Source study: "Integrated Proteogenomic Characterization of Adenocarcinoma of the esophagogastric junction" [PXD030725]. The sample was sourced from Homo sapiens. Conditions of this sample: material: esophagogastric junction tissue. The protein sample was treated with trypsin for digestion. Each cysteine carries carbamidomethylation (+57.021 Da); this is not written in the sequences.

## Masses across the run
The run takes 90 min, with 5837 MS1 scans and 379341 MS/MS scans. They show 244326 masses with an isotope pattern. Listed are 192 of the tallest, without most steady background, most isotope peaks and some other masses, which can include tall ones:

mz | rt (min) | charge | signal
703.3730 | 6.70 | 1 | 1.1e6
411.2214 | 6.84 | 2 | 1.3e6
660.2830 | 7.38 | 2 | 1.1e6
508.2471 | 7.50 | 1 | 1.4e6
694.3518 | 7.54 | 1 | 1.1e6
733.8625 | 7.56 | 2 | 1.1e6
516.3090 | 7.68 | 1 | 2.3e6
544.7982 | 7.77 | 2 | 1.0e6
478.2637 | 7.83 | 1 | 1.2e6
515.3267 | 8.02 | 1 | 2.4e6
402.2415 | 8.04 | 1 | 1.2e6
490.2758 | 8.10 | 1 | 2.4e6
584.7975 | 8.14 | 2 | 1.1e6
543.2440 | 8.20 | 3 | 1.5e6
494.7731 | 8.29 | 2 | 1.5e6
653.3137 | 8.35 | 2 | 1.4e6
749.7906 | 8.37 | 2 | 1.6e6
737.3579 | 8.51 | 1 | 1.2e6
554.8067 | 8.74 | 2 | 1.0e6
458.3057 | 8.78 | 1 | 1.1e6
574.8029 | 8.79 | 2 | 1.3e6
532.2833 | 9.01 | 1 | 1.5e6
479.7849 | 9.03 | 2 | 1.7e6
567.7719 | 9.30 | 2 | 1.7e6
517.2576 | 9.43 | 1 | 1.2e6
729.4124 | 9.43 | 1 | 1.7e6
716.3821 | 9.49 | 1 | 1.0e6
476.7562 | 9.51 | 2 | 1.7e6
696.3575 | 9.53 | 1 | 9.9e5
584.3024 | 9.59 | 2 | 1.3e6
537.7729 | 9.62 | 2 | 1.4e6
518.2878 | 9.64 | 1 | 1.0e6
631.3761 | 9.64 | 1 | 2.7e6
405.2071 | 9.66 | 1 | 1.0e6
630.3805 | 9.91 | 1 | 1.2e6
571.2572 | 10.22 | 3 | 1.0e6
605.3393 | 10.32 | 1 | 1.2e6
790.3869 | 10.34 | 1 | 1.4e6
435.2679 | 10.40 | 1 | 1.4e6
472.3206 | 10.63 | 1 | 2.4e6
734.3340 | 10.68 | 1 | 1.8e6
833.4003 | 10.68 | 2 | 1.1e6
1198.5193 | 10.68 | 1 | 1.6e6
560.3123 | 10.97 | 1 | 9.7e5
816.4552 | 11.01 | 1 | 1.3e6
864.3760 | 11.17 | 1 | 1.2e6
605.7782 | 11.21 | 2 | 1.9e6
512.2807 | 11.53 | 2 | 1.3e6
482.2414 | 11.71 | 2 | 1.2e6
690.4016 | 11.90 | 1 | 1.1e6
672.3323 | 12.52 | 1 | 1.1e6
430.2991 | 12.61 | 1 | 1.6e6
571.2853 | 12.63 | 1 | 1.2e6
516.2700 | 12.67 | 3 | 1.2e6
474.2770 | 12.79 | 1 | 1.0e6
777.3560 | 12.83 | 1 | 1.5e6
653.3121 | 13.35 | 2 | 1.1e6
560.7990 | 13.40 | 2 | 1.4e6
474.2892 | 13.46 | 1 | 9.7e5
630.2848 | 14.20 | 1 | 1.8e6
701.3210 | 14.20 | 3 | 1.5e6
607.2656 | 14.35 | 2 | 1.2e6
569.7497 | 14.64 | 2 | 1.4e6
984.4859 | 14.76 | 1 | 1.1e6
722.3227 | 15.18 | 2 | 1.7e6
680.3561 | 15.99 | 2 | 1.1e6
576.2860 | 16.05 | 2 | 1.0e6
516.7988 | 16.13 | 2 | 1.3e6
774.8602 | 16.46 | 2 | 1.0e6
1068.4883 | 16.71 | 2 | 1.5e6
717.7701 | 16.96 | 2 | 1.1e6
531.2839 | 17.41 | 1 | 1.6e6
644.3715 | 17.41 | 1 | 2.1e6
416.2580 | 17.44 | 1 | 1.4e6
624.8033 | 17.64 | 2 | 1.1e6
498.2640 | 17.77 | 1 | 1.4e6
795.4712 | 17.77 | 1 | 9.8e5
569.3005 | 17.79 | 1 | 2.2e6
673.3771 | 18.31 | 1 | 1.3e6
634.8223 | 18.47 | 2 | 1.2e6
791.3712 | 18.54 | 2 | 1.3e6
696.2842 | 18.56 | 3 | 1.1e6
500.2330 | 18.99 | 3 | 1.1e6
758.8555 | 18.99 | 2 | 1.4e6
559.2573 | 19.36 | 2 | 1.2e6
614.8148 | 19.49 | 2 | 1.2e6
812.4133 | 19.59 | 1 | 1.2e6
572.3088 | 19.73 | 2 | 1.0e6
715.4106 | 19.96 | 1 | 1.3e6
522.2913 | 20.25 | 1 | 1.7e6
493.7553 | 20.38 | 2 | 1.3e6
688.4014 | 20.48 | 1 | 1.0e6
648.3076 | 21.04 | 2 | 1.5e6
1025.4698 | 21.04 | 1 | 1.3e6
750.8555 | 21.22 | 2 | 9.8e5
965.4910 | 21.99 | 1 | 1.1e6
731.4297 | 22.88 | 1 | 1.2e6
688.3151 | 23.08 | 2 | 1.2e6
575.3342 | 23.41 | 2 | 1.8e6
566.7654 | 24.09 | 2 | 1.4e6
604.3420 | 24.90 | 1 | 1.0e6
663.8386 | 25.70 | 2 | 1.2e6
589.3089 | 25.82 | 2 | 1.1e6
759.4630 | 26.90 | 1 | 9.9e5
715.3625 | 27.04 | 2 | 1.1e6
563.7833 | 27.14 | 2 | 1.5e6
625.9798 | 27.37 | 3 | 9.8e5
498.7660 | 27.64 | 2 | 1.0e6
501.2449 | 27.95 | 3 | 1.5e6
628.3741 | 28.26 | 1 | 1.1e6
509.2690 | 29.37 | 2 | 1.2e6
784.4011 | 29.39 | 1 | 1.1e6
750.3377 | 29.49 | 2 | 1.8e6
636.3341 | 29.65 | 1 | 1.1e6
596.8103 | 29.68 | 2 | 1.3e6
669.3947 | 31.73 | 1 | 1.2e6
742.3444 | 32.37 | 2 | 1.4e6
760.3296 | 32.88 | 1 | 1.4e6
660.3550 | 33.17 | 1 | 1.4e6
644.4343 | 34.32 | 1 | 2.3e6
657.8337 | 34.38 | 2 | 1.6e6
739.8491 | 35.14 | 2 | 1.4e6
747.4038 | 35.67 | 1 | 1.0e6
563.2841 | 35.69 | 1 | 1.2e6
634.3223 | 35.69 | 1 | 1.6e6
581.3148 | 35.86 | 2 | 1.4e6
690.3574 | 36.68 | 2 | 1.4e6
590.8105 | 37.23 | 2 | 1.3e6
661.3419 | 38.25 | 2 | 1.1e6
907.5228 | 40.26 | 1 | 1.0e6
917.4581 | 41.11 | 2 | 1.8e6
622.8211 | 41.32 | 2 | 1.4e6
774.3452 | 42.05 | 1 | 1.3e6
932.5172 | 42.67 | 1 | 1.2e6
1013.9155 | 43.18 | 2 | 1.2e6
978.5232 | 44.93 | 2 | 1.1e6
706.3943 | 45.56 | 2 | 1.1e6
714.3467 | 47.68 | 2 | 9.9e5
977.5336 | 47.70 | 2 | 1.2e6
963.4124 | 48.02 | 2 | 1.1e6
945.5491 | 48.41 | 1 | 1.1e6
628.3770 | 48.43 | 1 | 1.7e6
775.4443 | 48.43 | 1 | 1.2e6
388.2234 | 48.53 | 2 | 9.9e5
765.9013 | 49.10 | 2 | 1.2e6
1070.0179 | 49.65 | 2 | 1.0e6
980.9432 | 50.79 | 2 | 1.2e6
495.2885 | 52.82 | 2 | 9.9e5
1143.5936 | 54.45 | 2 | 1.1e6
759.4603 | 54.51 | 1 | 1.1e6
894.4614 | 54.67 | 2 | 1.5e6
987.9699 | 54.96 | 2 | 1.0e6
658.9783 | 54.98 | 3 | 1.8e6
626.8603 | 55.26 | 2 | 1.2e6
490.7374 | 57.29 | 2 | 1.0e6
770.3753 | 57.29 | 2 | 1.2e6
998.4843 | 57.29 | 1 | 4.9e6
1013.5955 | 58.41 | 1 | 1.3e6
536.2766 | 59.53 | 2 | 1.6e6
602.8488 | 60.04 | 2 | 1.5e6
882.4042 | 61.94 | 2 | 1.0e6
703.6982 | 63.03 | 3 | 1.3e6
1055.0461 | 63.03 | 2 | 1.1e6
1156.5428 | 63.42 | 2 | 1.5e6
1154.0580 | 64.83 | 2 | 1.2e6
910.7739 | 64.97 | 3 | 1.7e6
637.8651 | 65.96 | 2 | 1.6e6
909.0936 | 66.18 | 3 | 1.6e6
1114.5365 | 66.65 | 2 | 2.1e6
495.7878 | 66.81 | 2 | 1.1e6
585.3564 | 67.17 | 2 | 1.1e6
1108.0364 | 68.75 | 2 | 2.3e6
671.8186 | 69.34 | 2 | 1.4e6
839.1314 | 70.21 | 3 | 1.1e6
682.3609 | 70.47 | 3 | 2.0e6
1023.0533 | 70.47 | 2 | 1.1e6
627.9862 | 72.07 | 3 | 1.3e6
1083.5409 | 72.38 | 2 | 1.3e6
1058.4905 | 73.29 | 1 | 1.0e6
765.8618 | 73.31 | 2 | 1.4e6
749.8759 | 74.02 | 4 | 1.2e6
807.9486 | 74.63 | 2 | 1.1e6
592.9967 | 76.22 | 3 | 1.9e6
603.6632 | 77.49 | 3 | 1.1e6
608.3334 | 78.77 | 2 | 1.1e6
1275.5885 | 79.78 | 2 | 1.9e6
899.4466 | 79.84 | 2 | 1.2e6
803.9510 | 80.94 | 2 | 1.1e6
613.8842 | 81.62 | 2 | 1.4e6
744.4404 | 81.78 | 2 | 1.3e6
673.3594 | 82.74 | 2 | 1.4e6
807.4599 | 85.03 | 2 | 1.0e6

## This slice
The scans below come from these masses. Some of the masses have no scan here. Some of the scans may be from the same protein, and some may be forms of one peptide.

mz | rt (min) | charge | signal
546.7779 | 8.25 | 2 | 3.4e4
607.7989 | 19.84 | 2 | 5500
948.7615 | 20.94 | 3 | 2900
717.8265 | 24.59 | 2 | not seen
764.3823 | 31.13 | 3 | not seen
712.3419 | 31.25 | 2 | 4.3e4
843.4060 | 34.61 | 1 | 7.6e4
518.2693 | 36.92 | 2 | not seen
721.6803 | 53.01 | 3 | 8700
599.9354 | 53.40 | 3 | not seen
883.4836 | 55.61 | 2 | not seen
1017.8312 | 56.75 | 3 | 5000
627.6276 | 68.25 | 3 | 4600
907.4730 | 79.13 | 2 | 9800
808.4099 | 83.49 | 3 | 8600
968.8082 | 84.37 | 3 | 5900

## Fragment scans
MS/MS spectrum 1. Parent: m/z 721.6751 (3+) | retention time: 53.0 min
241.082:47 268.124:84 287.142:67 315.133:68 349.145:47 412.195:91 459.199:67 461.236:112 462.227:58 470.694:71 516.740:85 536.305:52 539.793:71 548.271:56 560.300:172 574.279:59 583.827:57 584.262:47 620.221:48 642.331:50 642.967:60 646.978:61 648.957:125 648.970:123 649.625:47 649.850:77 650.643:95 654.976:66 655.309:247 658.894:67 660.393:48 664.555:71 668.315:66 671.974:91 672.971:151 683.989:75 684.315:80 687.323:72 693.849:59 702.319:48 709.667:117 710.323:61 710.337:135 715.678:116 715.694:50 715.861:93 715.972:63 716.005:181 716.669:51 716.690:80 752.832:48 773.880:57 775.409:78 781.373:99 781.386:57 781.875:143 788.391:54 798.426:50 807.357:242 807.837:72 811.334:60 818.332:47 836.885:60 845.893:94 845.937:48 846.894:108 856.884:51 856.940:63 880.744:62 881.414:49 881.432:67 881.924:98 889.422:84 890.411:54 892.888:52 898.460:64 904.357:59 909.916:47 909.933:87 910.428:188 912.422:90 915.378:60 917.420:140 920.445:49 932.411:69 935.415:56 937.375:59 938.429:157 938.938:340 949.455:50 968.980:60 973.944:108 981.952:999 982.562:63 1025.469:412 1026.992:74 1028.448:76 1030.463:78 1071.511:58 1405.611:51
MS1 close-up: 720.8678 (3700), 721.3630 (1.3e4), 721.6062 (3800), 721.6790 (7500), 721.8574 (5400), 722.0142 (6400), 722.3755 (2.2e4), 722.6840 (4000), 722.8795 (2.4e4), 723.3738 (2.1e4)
Call: LSSGGAEMFHVQEMVVGQEK - 99%
Source protein: Integrin alpha-9 (ITGA9, Q13797)
Annotated peaks: y4 461.24; y5 560.30; y11(2+) 642.33; y12(2+) 715.86; y13(2+) 781.37; y14(2+) 845.89; y15(2+) 881.41; y16(2+) 909.93; y17(2+) 938.43; y18(2+) 981.95; y18(3+) 654.98; y19(2+) 1025.47; b13(2+) 687.32; b14(2+) 752.83; y14-H2O(2+) 836.89; b7-H2O 584.26; precursor-H2O(3+) 715.68; precursor-NH3(3+) 716.01; y13(2+)+i 781.88; y16(2+)+i 910.43; y17(2+)+i 938.94

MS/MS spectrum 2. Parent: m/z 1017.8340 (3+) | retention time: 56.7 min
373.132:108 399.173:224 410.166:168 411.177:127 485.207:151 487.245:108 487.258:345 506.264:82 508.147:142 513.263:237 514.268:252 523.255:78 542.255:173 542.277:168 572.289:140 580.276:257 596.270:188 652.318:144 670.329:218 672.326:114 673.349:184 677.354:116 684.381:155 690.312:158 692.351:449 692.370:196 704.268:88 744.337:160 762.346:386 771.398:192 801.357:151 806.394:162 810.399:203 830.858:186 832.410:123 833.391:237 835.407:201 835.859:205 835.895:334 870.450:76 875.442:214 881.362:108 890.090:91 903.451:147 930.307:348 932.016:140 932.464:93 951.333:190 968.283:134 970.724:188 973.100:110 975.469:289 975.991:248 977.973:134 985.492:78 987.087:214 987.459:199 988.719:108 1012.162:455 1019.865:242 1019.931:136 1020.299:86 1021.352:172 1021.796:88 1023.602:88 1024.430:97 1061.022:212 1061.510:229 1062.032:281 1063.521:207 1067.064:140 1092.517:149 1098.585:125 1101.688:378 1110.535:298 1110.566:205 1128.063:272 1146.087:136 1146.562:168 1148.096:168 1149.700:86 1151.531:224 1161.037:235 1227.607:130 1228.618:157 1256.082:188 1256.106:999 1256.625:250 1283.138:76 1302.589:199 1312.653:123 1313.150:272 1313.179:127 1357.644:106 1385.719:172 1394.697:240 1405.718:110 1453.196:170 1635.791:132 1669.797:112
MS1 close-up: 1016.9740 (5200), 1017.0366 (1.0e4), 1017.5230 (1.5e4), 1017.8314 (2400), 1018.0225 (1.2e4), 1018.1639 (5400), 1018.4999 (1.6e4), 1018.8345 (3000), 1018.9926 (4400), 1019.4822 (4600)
Call: YTYLGYAVTAGHFSHPSTIDVVGGAPQDK - 90%
Source protein: Integrin alpha-9 (ITGA9, Q13797)
Annotated peaks: y4 487.25; y7 672.33; y8 771.40; y10 985.49; y11 1098.59; y14(2+) 692.35; y21(2+) 1061.02; y22(2+) 1110.57; y23(2+) 1146.09; y24(2+) 1227.61; y25(2+) 1256.11; y26(2+) 1312.65; y26(3+) 875.44; b25(2+) 1283.14; b28(2+) 1453.20; b3-H2O 410.17; b4-H2O 523.26; b5-H2O 580.28; precursor-NH3(3+) 1012.16; y26(2+)+i 1313.15

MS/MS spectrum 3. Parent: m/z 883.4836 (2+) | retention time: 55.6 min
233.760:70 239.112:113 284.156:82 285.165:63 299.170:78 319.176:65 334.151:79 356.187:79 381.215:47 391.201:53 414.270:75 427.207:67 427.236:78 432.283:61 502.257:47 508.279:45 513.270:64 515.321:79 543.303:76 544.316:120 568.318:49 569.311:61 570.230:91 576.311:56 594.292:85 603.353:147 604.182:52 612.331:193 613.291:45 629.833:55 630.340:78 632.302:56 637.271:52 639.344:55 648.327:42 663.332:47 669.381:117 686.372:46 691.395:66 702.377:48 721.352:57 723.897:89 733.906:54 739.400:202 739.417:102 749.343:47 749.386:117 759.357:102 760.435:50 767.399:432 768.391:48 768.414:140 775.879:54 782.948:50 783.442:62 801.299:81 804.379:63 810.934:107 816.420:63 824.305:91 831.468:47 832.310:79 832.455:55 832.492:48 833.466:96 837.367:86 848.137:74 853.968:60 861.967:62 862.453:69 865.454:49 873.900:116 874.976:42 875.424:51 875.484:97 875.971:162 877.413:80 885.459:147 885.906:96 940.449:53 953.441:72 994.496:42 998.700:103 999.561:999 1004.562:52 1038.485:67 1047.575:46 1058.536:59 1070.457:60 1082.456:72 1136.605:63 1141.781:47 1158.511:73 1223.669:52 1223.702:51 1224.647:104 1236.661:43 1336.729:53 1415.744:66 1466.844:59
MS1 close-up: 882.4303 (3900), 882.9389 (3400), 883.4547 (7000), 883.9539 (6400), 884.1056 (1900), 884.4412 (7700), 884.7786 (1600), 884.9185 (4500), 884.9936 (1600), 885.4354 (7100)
Call: TTVQLSHPAAMELVLR - 90%
Source protein: Kinesin-like protein KIF13A (KIF13A, Q9H1H9)
Annotated peaks: y6 760.44; y7 831.47; y9 999.56; y10 1136.61; y11(2+) 612.33; y12 1336.73; b5 543.30; b6 630.34; b7 767.40; y13-H2O(2+) 723.90; b3-H2O 284.16; b7-H2O 749.39; a7 739.40; precursor-NH3(2+) 874.98

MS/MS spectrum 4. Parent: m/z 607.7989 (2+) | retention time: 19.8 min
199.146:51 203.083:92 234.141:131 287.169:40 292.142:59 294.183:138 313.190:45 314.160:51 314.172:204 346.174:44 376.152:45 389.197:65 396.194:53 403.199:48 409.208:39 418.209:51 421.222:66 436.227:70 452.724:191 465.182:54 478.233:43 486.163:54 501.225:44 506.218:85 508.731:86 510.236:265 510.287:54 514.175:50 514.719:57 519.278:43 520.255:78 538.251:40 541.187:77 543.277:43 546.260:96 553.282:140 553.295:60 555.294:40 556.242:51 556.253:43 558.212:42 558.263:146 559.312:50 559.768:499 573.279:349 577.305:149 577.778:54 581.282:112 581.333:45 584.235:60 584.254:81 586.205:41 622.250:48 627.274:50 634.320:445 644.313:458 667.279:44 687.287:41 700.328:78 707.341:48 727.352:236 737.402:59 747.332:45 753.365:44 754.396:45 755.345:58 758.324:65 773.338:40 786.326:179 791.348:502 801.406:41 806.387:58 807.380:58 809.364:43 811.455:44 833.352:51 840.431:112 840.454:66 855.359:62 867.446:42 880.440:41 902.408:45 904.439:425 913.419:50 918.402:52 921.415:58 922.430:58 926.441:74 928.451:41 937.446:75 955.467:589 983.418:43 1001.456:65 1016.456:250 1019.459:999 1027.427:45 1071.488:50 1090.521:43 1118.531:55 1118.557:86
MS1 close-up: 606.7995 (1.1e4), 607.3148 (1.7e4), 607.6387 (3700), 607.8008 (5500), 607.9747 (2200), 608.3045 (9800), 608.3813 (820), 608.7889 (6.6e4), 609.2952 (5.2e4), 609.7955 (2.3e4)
Call: VVNMHPQDFK - 90%
Source protein: Dimethyladenosine transferase 2, mitochondrial (TFB2M, Q9H5Q4)
Annotated peaks: y2 294.18; y3 409.21; y5 634.32; y7 902.41; y8 1016.46; y8(2+) 508.73; y9(2+) 558.26; b2 199.15; b3 313.19; b5 581.28; b7 806.39; b8 921.42; y6-H2O 753.37

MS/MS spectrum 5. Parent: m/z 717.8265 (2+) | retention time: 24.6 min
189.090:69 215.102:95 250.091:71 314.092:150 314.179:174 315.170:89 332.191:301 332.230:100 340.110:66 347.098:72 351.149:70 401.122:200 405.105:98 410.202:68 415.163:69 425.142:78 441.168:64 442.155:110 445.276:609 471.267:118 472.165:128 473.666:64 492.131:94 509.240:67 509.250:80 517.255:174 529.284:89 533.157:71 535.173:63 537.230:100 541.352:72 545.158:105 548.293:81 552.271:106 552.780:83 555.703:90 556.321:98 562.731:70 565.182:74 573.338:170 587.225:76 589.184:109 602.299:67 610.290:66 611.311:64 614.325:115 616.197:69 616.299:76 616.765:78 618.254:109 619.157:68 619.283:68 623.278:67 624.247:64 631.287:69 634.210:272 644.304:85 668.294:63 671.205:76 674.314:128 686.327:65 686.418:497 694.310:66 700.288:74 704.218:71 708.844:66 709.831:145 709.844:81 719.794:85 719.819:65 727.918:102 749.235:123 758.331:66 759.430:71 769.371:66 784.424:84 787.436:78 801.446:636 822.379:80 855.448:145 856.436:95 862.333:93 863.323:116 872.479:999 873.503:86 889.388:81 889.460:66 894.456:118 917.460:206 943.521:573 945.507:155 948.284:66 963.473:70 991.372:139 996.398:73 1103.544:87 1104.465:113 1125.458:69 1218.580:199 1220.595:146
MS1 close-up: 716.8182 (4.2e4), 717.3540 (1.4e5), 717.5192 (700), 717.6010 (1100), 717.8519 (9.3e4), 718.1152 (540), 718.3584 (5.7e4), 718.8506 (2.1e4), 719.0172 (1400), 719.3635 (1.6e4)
Call: SEDCAADLQLQGK - 99%
Source protein: Integrin alpha-9 (ITGA9, Q13797)
Annotated peaks: y3 332.19; y4 445.28; y5 573.34; y6 686.42; y7 801.45; y8 872.48; y9 943.52; y10 1103.54; y10(2+) 552.27; y11 1218.58; y12(2+) 674.31; b4 492.13; b6 634.21; b7 749.24; b8 862.33; y3-H2O 314.18; y3-NH3 315.17; y7-NH3 784.42; y8-NH3 855.45; b3-H2O 314.09; b5-H2O 545.16; b6-H2O 616.20; a2 189.09; internal-DCA 347.10; internal-EDC 405.11

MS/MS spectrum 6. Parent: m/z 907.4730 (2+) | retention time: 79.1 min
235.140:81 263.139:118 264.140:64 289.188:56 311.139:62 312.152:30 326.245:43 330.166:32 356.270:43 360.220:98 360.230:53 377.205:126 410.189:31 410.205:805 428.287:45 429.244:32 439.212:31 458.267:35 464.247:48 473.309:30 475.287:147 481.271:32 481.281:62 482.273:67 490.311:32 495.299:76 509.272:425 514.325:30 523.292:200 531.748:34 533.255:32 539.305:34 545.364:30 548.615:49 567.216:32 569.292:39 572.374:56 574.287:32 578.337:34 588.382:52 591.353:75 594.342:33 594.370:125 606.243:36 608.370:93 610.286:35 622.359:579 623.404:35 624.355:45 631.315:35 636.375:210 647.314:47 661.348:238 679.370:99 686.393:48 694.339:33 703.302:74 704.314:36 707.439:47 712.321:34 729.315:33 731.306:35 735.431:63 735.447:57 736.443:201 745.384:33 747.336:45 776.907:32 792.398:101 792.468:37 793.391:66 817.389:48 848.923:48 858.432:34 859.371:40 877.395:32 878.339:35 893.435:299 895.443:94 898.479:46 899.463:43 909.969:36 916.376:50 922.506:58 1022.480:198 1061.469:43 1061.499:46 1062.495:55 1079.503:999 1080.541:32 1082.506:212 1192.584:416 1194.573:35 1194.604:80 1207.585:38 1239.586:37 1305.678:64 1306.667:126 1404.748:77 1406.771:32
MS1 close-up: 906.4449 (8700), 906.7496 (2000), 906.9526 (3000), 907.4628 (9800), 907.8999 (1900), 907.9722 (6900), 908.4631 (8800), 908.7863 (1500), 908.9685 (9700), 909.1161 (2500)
Call: VYFVLLGETMGQVTEK - 99%
Source protein: Integrin alpha-9 (ITGA9, Q13797)
Annotated peaks: y3 377.21; y6 661.35; y7 792.40; y8 893.44; y9 1022.48; y10 1079.50; y11 1192.58; y12 1305.68; y13 1404.75; b2 263.14; b3 410.21; b4 509.27; b5 622.36; b6 735.45; b7 792.47; y4-H2O 458.27; y10-H2O 1061.50; y10-NH3 1062.50; y10-NH3(2+) 531.75; y15-H2O(2+) 848.92; a2 235.14; a4 481.28; precursor-H2O(2+) 898.48; internal-YF 311.14; internal-VTE-H2O 312.15; internal-VLL 326.25; internal-VTE 330.17; internal-FVL 360.23; internal-FVLL 473.31; internal-YFVL 523.29

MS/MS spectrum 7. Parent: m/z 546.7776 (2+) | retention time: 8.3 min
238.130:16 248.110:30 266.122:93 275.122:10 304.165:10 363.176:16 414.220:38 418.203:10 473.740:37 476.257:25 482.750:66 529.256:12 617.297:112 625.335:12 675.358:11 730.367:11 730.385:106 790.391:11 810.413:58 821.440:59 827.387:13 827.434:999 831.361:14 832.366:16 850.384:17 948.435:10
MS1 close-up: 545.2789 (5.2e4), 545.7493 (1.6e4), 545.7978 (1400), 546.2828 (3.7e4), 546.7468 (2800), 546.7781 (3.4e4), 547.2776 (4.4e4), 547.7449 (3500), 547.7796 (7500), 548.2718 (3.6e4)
Call: AGHPLAQNER - 99%
Source protein: Sorting nexin-3 (SNX3, O60493) (or a close relative)
Annotated peaks: y2 304.17; y3 418.20; y5 617.30; y6 730.39; y7 827.43; y7(2+) 414.22; y8(2+) 482.75; b3 266.12; b4 363.18; b5 476.26; b7 675.36; y7-NH3 810.41; y8-H2O(2+) 473.74; b3-H2O 248.11; a3 238.13

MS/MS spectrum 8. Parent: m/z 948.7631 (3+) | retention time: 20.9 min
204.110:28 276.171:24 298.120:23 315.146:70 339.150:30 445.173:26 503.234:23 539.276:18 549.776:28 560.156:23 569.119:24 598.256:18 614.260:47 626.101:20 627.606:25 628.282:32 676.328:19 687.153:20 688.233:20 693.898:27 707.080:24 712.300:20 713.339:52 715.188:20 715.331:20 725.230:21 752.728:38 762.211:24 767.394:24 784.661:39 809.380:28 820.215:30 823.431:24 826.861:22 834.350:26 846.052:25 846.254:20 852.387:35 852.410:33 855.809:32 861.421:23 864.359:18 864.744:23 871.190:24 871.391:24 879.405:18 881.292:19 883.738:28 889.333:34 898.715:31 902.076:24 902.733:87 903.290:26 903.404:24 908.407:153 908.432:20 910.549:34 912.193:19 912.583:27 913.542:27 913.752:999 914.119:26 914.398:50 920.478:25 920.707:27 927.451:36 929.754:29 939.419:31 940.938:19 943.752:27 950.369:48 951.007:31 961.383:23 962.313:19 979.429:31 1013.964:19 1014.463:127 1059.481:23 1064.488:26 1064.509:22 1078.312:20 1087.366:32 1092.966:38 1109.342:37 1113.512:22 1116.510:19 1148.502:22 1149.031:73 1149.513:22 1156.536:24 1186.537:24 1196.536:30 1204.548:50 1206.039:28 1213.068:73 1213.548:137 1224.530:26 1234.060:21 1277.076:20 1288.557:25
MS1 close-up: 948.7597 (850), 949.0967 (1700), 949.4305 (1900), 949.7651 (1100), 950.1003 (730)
Call: no confident match

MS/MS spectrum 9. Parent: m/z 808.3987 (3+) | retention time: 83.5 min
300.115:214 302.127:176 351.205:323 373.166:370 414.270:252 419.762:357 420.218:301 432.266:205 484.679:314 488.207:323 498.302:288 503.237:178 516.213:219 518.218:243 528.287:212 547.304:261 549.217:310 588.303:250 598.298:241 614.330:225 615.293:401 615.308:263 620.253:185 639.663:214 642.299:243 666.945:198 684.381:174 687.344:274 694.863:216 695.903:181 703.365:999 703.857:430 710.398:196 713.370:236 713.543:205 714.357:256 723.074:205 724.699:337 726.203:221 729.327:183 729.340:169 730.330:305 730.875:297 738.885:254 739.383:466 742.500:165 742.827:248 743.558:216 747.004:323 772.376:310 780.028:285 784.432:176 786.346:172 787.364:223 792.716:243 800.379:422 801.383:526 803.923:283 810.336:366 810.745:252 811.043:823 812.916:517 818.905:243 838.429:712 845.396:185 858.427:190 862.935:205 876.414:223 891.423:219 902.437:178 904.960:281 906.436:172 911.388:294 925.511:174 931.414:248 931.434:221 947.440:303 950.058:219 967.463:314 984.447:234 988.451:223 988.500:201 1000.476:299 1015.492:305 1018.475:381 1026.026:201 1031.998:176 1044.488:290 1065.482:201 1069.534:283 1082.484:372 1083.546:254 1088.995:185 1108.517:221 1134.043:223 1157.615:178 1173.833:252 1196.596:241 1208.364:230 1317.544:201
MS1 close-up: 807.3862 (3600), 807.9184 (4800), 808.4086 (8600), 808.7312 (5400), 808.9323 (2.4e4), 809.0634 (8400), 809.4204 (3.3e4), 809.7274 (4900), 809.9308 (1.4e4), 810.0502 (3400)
Call: unknown

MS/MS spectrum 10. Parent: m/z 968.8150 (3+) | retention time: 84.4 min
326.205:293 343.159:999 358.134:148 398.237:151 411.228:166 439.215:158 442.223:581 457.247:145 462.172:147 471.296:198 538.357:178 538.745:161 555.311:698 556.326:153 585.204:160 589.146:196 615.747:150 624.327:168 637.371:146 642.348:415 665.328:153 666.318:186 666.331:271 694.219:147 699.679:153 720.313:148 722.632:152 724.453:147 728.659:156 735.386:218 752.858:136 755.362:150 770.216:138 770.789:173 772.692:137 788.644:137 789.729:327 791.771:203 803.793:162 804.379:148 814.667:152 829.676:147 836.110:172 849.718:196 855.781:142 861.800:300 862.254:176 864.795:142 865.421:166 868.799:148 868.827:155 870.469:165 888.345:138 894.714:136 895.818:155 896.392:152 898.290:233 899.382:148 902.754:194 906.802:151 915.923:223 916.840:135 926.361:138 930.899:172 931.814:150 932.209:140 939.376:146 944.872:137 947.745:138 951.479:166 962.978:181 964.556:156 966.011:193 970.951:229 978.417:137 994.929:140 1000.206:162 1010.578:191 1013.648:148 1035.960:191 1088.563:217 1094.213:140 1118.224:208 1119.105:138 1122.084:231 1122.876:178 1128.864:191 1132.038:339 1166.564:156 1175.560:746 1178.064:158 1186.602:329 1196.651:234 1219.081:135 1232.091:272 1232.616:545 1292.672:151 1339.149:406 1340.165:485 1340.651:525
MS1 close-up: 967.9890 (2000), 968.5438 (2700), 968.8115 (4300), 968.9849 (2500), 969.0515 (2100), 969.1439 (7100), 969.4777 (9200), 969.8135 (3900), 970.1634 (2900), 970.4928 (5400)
Call: VQDVISPIVFEAAYSLSEHVTGEEER - 60%
Source protein: Integrin alpha-9 (ITGA9, Q13797), if the peptide is right
Annotated peaks: y6 720.31; y20(2+) 1132.04; y21(2+) 1175.56; y22(2+) 1232.09; y24(2+) 1339.15; b3 343.16; b4 442.22; b5 555.31; b6 642.35; y21-H2O(2+) 1166.56; b6-H2O 624.33

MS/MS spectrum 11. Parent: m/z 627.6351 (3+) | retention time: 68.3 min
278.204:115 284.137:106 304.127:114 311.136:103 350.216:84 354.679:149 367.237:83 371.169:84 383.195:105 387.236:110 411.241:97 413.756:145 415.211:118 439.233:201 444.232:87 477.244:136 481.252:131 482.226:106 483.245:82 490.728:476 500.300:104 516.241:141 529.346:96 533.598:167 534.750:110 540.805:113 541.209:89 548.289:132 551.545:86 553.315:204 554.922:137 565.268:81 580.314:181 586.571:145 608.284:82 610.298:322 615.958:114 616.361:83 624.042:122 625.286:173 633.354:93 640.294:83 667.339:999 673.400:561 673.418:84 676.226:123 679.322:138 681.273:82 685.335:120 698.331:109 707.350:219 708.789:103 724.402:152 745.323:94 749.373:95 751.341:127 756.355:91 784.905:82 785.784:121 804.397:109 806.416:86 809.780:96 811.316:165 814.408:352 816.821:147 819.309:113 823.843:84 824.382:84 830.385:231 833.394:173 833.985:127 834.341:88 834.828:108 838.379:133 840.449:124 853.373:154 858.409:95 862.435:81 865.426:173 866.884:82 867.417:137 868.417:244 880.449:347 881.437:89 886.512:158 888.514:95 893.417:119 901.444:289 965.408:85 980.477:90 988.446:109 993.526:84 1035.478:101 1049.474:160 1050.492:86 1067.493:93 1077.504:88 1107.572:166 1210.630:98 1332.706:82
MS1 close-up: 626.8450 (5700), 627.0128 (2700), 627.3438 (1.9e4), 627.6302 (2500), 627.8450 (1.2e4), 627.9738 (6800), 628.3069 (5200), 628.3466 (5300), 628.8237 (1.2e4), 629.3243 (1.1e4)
Call: VLHMEPWSSFDIYTR - 99%
Source protein: Dimethyladenosine transferase 2, mitochondrial (TFB2M, Q9H5Q4)
Annotated peaks: y3 439.23; y5 667.34; y6 814.41; y7 901.44; b3 350.22; b4 481.25; b5 610.30; b6 707.35; b7 893.42; b8 980.48; b8(2+) 490.73; b9 1067.49; b9-H2O 1049.47; internal-PWS 371.17

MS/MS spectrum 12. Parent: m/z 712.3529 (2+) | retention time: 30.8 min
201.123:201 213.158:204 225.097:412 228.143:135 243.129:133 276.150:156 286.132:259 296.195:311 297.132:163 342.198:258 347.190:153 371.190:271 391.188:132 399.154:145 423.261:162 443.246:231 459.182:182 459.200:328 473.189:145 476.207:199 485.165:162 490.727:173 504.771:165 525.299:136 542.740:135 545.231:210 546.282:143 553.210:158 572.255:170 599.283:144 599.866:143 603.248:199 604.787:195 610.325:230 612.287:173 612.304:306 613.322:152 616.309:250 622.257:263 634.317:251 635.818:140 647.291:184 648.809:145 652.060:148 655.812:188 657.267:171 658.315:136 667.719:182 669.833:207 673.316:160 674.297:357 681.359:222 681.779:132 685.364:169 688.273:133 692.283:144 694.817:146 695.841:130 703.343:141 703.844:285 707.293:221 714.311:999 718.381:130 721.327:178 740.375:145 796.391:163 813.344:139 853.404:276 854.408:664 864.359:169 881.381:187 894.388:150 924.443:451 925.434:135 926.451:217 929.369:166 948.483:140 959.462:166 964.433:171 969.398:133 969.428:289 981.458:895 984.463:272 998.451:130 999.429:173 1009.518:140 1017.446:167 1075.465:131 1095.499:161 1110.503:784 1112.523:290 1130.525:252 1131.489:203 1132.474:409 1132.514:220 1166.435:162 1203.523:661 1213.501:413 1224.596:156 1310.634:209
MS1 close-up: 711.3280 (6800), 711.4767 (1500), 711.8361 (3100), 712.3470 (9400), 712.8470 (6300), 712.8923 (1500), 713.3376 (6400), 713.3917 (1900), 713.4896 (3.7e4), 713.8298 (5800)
Call: ISLEQNESQTFK - 99%
Source protein: Kinesin-like protein KIF13A (KIF13A, Q9H1H9)
Annotated peaks: y5 610.33; y7 853.40; y8 981.46; y9 1110.50; y10(2+) 612.30; y11 1310.63; y11(2+) 655.81; b2 201.12; b4 443.25; b6 685.36; b10 1130.53; y8-NH3 964.43; y11-NH3(2+) 647.29; b3-H2O 296.20; b7-H2O 796.39; b10-H2O 1112.52; precursor-H2O(2+) 703.34; precursor-NH3(2+) 703.84; internal-LEQ 371.19; internal-QNES 459.18

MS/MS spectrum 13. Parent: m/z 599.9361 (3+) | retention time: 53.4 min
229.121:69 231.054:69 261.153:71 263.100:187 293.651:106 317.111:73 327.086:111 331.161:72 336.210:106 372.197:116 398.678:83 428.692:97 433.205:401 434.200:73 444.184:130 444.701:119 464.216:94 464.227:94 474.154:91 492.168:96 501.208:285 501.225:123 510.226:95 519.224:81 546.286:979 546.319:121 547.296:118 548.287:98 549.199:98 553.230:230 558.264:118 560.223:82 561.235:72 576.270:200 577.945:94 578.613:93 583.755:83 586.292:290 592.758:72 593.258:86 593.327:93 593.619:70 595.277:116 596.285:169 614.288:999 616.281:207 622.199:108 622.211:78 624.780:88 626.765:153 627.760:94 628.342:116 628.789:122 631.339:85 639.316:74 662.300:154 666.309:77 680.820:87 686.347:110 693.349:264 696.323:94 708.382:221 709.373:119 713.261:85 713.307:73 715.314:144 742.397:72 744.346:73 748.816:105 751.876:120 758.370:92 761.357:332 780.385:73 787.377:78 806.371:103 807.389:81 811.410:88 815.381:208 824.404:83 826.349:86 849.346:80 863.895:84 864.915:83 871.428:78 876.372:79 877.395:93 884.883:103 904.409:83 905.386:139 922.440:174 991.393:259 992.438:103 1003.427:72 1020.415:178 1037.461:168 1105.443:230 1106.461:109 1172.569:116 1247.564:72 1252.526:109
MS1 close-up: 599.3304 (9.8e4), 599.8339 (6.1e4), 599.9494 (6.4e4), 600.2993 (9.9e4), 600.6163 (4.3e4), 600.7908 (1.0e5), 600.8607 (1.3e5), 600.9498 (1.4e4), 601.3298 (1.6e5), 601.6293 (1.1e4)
Call: RGDDGIFDDNFIEER - 99%
Source protein: Sorting nexin-3 (SNX3, O60493)
Annotated peaks: y3 433.21; y4 546.29; y5 693.35; y6 807.39; y7 922.44; y8 1037.46; y8(2+) 519.22; y9(2+) 592.76; b4 444.18; b5 501.21; b6 614.29; b7 761.36; b8 876.37; b9 991.39; b10 1105.44; b10(2+) 553.23; b11 1252.53; b11(2+) 626.77; y7-H2O 904.41; y7-NH3 905.39; y8-NH3 1020.42; y8-H2O(2+) 510.23; y9-H2O(2+) 583.76; b6-H2O 596.29; b7-NH3 744.35; a6 586.29; internal-FD 263.10; internal-FDDN 492.17; y9(2+)+i 593.26

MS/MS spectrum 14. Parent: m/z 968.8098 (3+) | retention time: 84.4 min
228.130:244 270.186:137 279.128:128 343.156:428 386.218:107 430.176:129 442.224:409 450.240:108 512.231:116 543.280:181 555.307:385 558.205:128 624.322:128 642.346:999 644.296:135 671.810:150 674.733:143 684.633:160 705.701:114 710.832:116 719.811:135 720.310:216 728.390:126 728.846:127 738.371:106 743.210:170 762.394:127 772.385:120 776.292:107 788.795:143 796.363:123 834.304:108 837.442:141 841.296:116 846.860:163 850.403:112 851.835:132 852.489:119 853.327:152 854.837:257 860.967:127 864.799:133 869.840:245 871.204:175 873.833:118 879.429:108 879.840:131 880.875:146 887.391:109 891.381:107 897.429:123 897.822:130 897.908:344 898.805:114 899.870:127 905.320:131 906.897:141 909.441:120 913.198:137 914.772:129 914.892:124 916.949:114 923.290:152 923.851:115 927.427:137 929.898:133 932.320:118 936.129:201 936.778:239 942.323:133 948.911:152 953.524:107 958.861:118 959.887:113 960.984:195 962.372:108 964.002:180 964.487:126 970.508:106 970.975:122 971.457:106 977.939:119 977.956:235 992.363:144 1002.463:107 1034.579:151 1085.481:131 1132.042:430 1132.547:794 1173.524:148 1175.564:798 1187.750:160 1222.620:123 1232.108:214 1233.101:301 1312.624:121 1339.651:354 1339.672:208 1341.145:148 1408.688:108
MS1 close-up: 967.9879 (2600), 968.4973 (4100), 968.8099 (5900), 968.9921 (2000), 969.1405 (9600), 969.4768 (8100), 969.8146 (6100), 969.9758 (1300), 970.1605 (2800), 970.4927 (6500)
Call: VQDVISPIVFEAAYSLSEHVTGEEER - 90%
Source protein: Integrin alpha-9 (ITGA9, Q13797)
Annotated peaks: y6 720.31; y9 1085.48; y20(2+) 1132.04; y21(2+) 1175.56; y22(2+) 1232.11; b2 228.13; b3 343.16; b4 442.22; b5 555.31; b6 642.35; b8 852.49; y20(2+)+i 1132.55

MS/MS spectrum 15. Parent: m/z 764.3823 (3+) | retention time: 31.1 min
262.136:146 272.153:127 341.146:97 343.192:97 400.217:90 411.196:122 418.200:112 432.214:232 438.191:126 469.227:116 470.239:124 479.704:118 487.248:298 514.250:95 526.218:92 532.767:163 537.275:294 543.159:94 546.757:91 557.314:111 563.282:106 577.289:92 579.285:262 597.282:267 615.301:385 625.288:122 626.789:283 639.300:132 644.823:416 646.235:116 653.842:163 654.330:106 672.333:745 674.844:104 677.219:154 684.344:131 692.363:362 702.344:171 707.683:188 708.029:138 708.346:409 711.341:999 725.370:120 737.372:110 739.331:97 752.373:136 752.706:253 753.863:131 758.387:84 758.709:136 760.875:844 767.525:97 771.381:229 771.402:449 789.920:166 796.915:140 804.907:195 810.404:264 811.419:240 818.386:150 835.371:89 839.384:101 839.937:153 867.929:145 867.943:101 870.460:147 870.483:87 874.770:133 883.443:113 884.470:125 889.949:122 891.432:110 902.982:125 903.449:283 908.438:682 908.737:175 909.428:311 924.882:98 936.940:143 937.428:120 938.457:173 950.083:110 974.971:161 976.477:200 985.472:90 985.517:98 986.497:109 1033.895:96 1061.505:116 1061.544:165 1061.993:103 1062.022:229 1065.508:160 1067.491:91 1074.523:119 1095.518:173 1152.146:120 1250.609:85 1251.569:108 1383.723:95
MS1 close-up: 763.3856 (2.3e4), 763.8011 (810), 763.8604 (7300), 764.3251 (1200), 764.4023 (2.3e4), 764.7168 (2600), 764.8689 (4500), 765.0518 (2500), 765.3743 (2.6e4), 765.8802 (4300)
Against scan 2, this peptide measures about 760.36 Da lighter. Recurring here: that scan's y4, y7, y8 and y14(2+).
Call: AVTAGHFSHPSTIDVVGGAPQDK - 99%
Source protein: Integrin alpha-9 (ITGA9, Q13797)
Annotated peaks: y2 262.14; y4 487.25; y6 615.30; y7 672.33; y8 771.40; y9 870.46; y14 1383.72; y14(2+) 692.36; y19(2+) 974.97; y21(3+) 707.68; b4 343.19; b5 400.22; b6 537.28; b7 684.34; b8 771.38; b9 908.44; b11(2+) 546.76; b12(2+) 597.28; b13(2+) 653.84; b14(2+) 711.34; b15(2+) 760.88; b16(2+) 810.40; y7-H2O 654.33; y15-NH3(2+) 752.37; b11-H2O 1074.52; b13-H2O(2+) 644.82; b14-H2O(2+) 702.34; precursor-H2O(3+) 758.39; precursor-NH3(3+) 758.71; internal-PQD 341.15; internal-PSTID 514.25

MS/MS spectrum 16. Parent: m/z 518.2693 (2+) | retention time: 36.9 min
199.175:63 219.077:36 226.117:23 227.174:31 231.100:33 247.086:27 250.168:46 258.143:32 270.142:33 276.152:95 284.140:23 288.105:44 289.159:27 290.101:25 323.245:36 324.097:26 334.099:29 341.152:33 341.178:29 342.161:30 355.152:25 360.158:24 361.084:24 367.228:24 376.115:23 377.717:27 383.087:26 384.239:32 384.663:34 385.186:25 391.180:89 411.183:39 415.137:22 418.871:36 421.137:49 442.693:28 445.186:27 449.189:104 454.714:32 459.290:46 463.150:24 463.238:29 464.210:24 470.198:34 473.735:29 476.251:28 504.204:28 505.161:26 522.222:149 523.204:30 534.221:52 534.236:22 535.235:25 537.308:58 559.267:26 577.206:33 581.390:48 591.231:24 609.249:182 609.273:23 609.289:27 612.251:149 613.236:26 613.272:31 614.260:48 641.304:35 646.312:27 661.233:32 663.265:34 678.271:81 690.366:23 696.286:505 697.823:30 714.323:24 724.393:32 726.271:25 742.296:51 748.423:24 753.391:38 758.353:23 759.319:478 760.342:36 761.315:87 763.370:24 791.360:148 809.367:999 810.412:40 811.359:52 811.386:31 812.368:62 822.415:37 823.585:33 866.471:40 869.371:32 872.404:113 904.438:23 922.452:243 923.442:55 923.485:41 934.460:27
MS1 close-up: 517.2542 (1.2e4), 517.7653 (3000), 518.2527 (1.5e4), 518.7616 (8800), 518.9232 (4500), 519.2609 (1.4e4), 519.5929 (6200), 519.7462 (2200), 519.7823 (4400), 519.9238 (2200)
Call: LLLSSMDEK - 99%
Source protein: Integrin alpha-9 (ITGA9, Q13797)
Annotated peaks: y2 276.15; y3 391.18; y4 522.22; y5 609.25; y6 696.29; y7 809.37; y8 922.45; b2 227.17; y2-H2O 258.14; y4-H2O 504.20; y6-H2O 678.27; y7-H2O 791.36; y8-H2O 904.44; internal-SM 219.08; internal-MDE 376.12; internal-SSMD 421.14; internal-SMDE 463.15

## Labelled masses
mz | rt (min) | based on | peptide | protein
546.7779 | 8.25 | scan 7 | AGHPLAQNER | SNX3 (or a close relative)
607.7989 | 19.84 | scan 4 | VVNMHPQDFK | TFB2M
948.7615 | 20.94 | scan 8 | unknown | -
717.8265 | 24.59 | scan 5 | SEDCAADLQLQGK | ITGA9
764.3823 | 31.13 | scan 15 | AVTAGHFSHPSTIDVVGGAPQDK | ITGA9
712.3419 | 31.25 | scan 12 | ISLEQNESQTFK | KIF13A
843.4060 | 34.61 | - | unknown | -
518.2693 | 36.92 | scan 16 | LLLSSMDEK | ITGA9
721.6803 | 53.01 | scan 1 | LSSGGAEMFHVQEMVVGQEK | ITGA9
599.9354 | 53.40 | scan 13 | RGDDGIFDDNFIEER | SNX3
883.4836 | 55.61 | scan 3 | TTVQLSHPAAMELVLR | KIF13A
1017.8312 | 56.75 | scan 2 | YTYLGYAVTAGHFSHPSTIDVVGGAPQDK | ITGA9
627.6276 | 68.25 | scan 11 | VLHMEPWSSFDIYTR | TFB2M
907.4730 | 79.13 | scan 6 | VYFVLLGETMGQVTEK | ITGA9
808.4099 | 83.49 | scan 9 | unknown | -
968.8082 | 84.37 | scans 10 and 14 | VQDVISPIVFEAAYSLSEHVTGEEER | ITGA9

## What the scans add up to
- Scans 1, 2, 5, 6, 14, 15 and 16: 7 peptides of Integrin alpha-9 (ITGA9, Q13797). These scans cover residues 244-272, 530-545, 566-591, 622-643 and 833-852 of its 1035 residues. Scan 10 may belong here too.
- Scans 3 and 12: 2 peptides of Kinesin-like protein KIF13A (KIF13A, Q9H1H9). These scans cover residues 133-144 and 1256-1271 of its 1805 residues.
- Scans 4 and 11: 2 peptides of Dimethyladenosine transferase 2, mitochondrial (TFB2M, Q9H5Q4). These scans cover residues 262-276 and 362-371 of its 396 residues.
- Scans 7 and 13: 2 peptides of Sorting nexin-3 (SNX3, O60493). These scans cover residues 104-118 and 130-139 of its 162 residues. 1 of the peptides could also come from a close relative.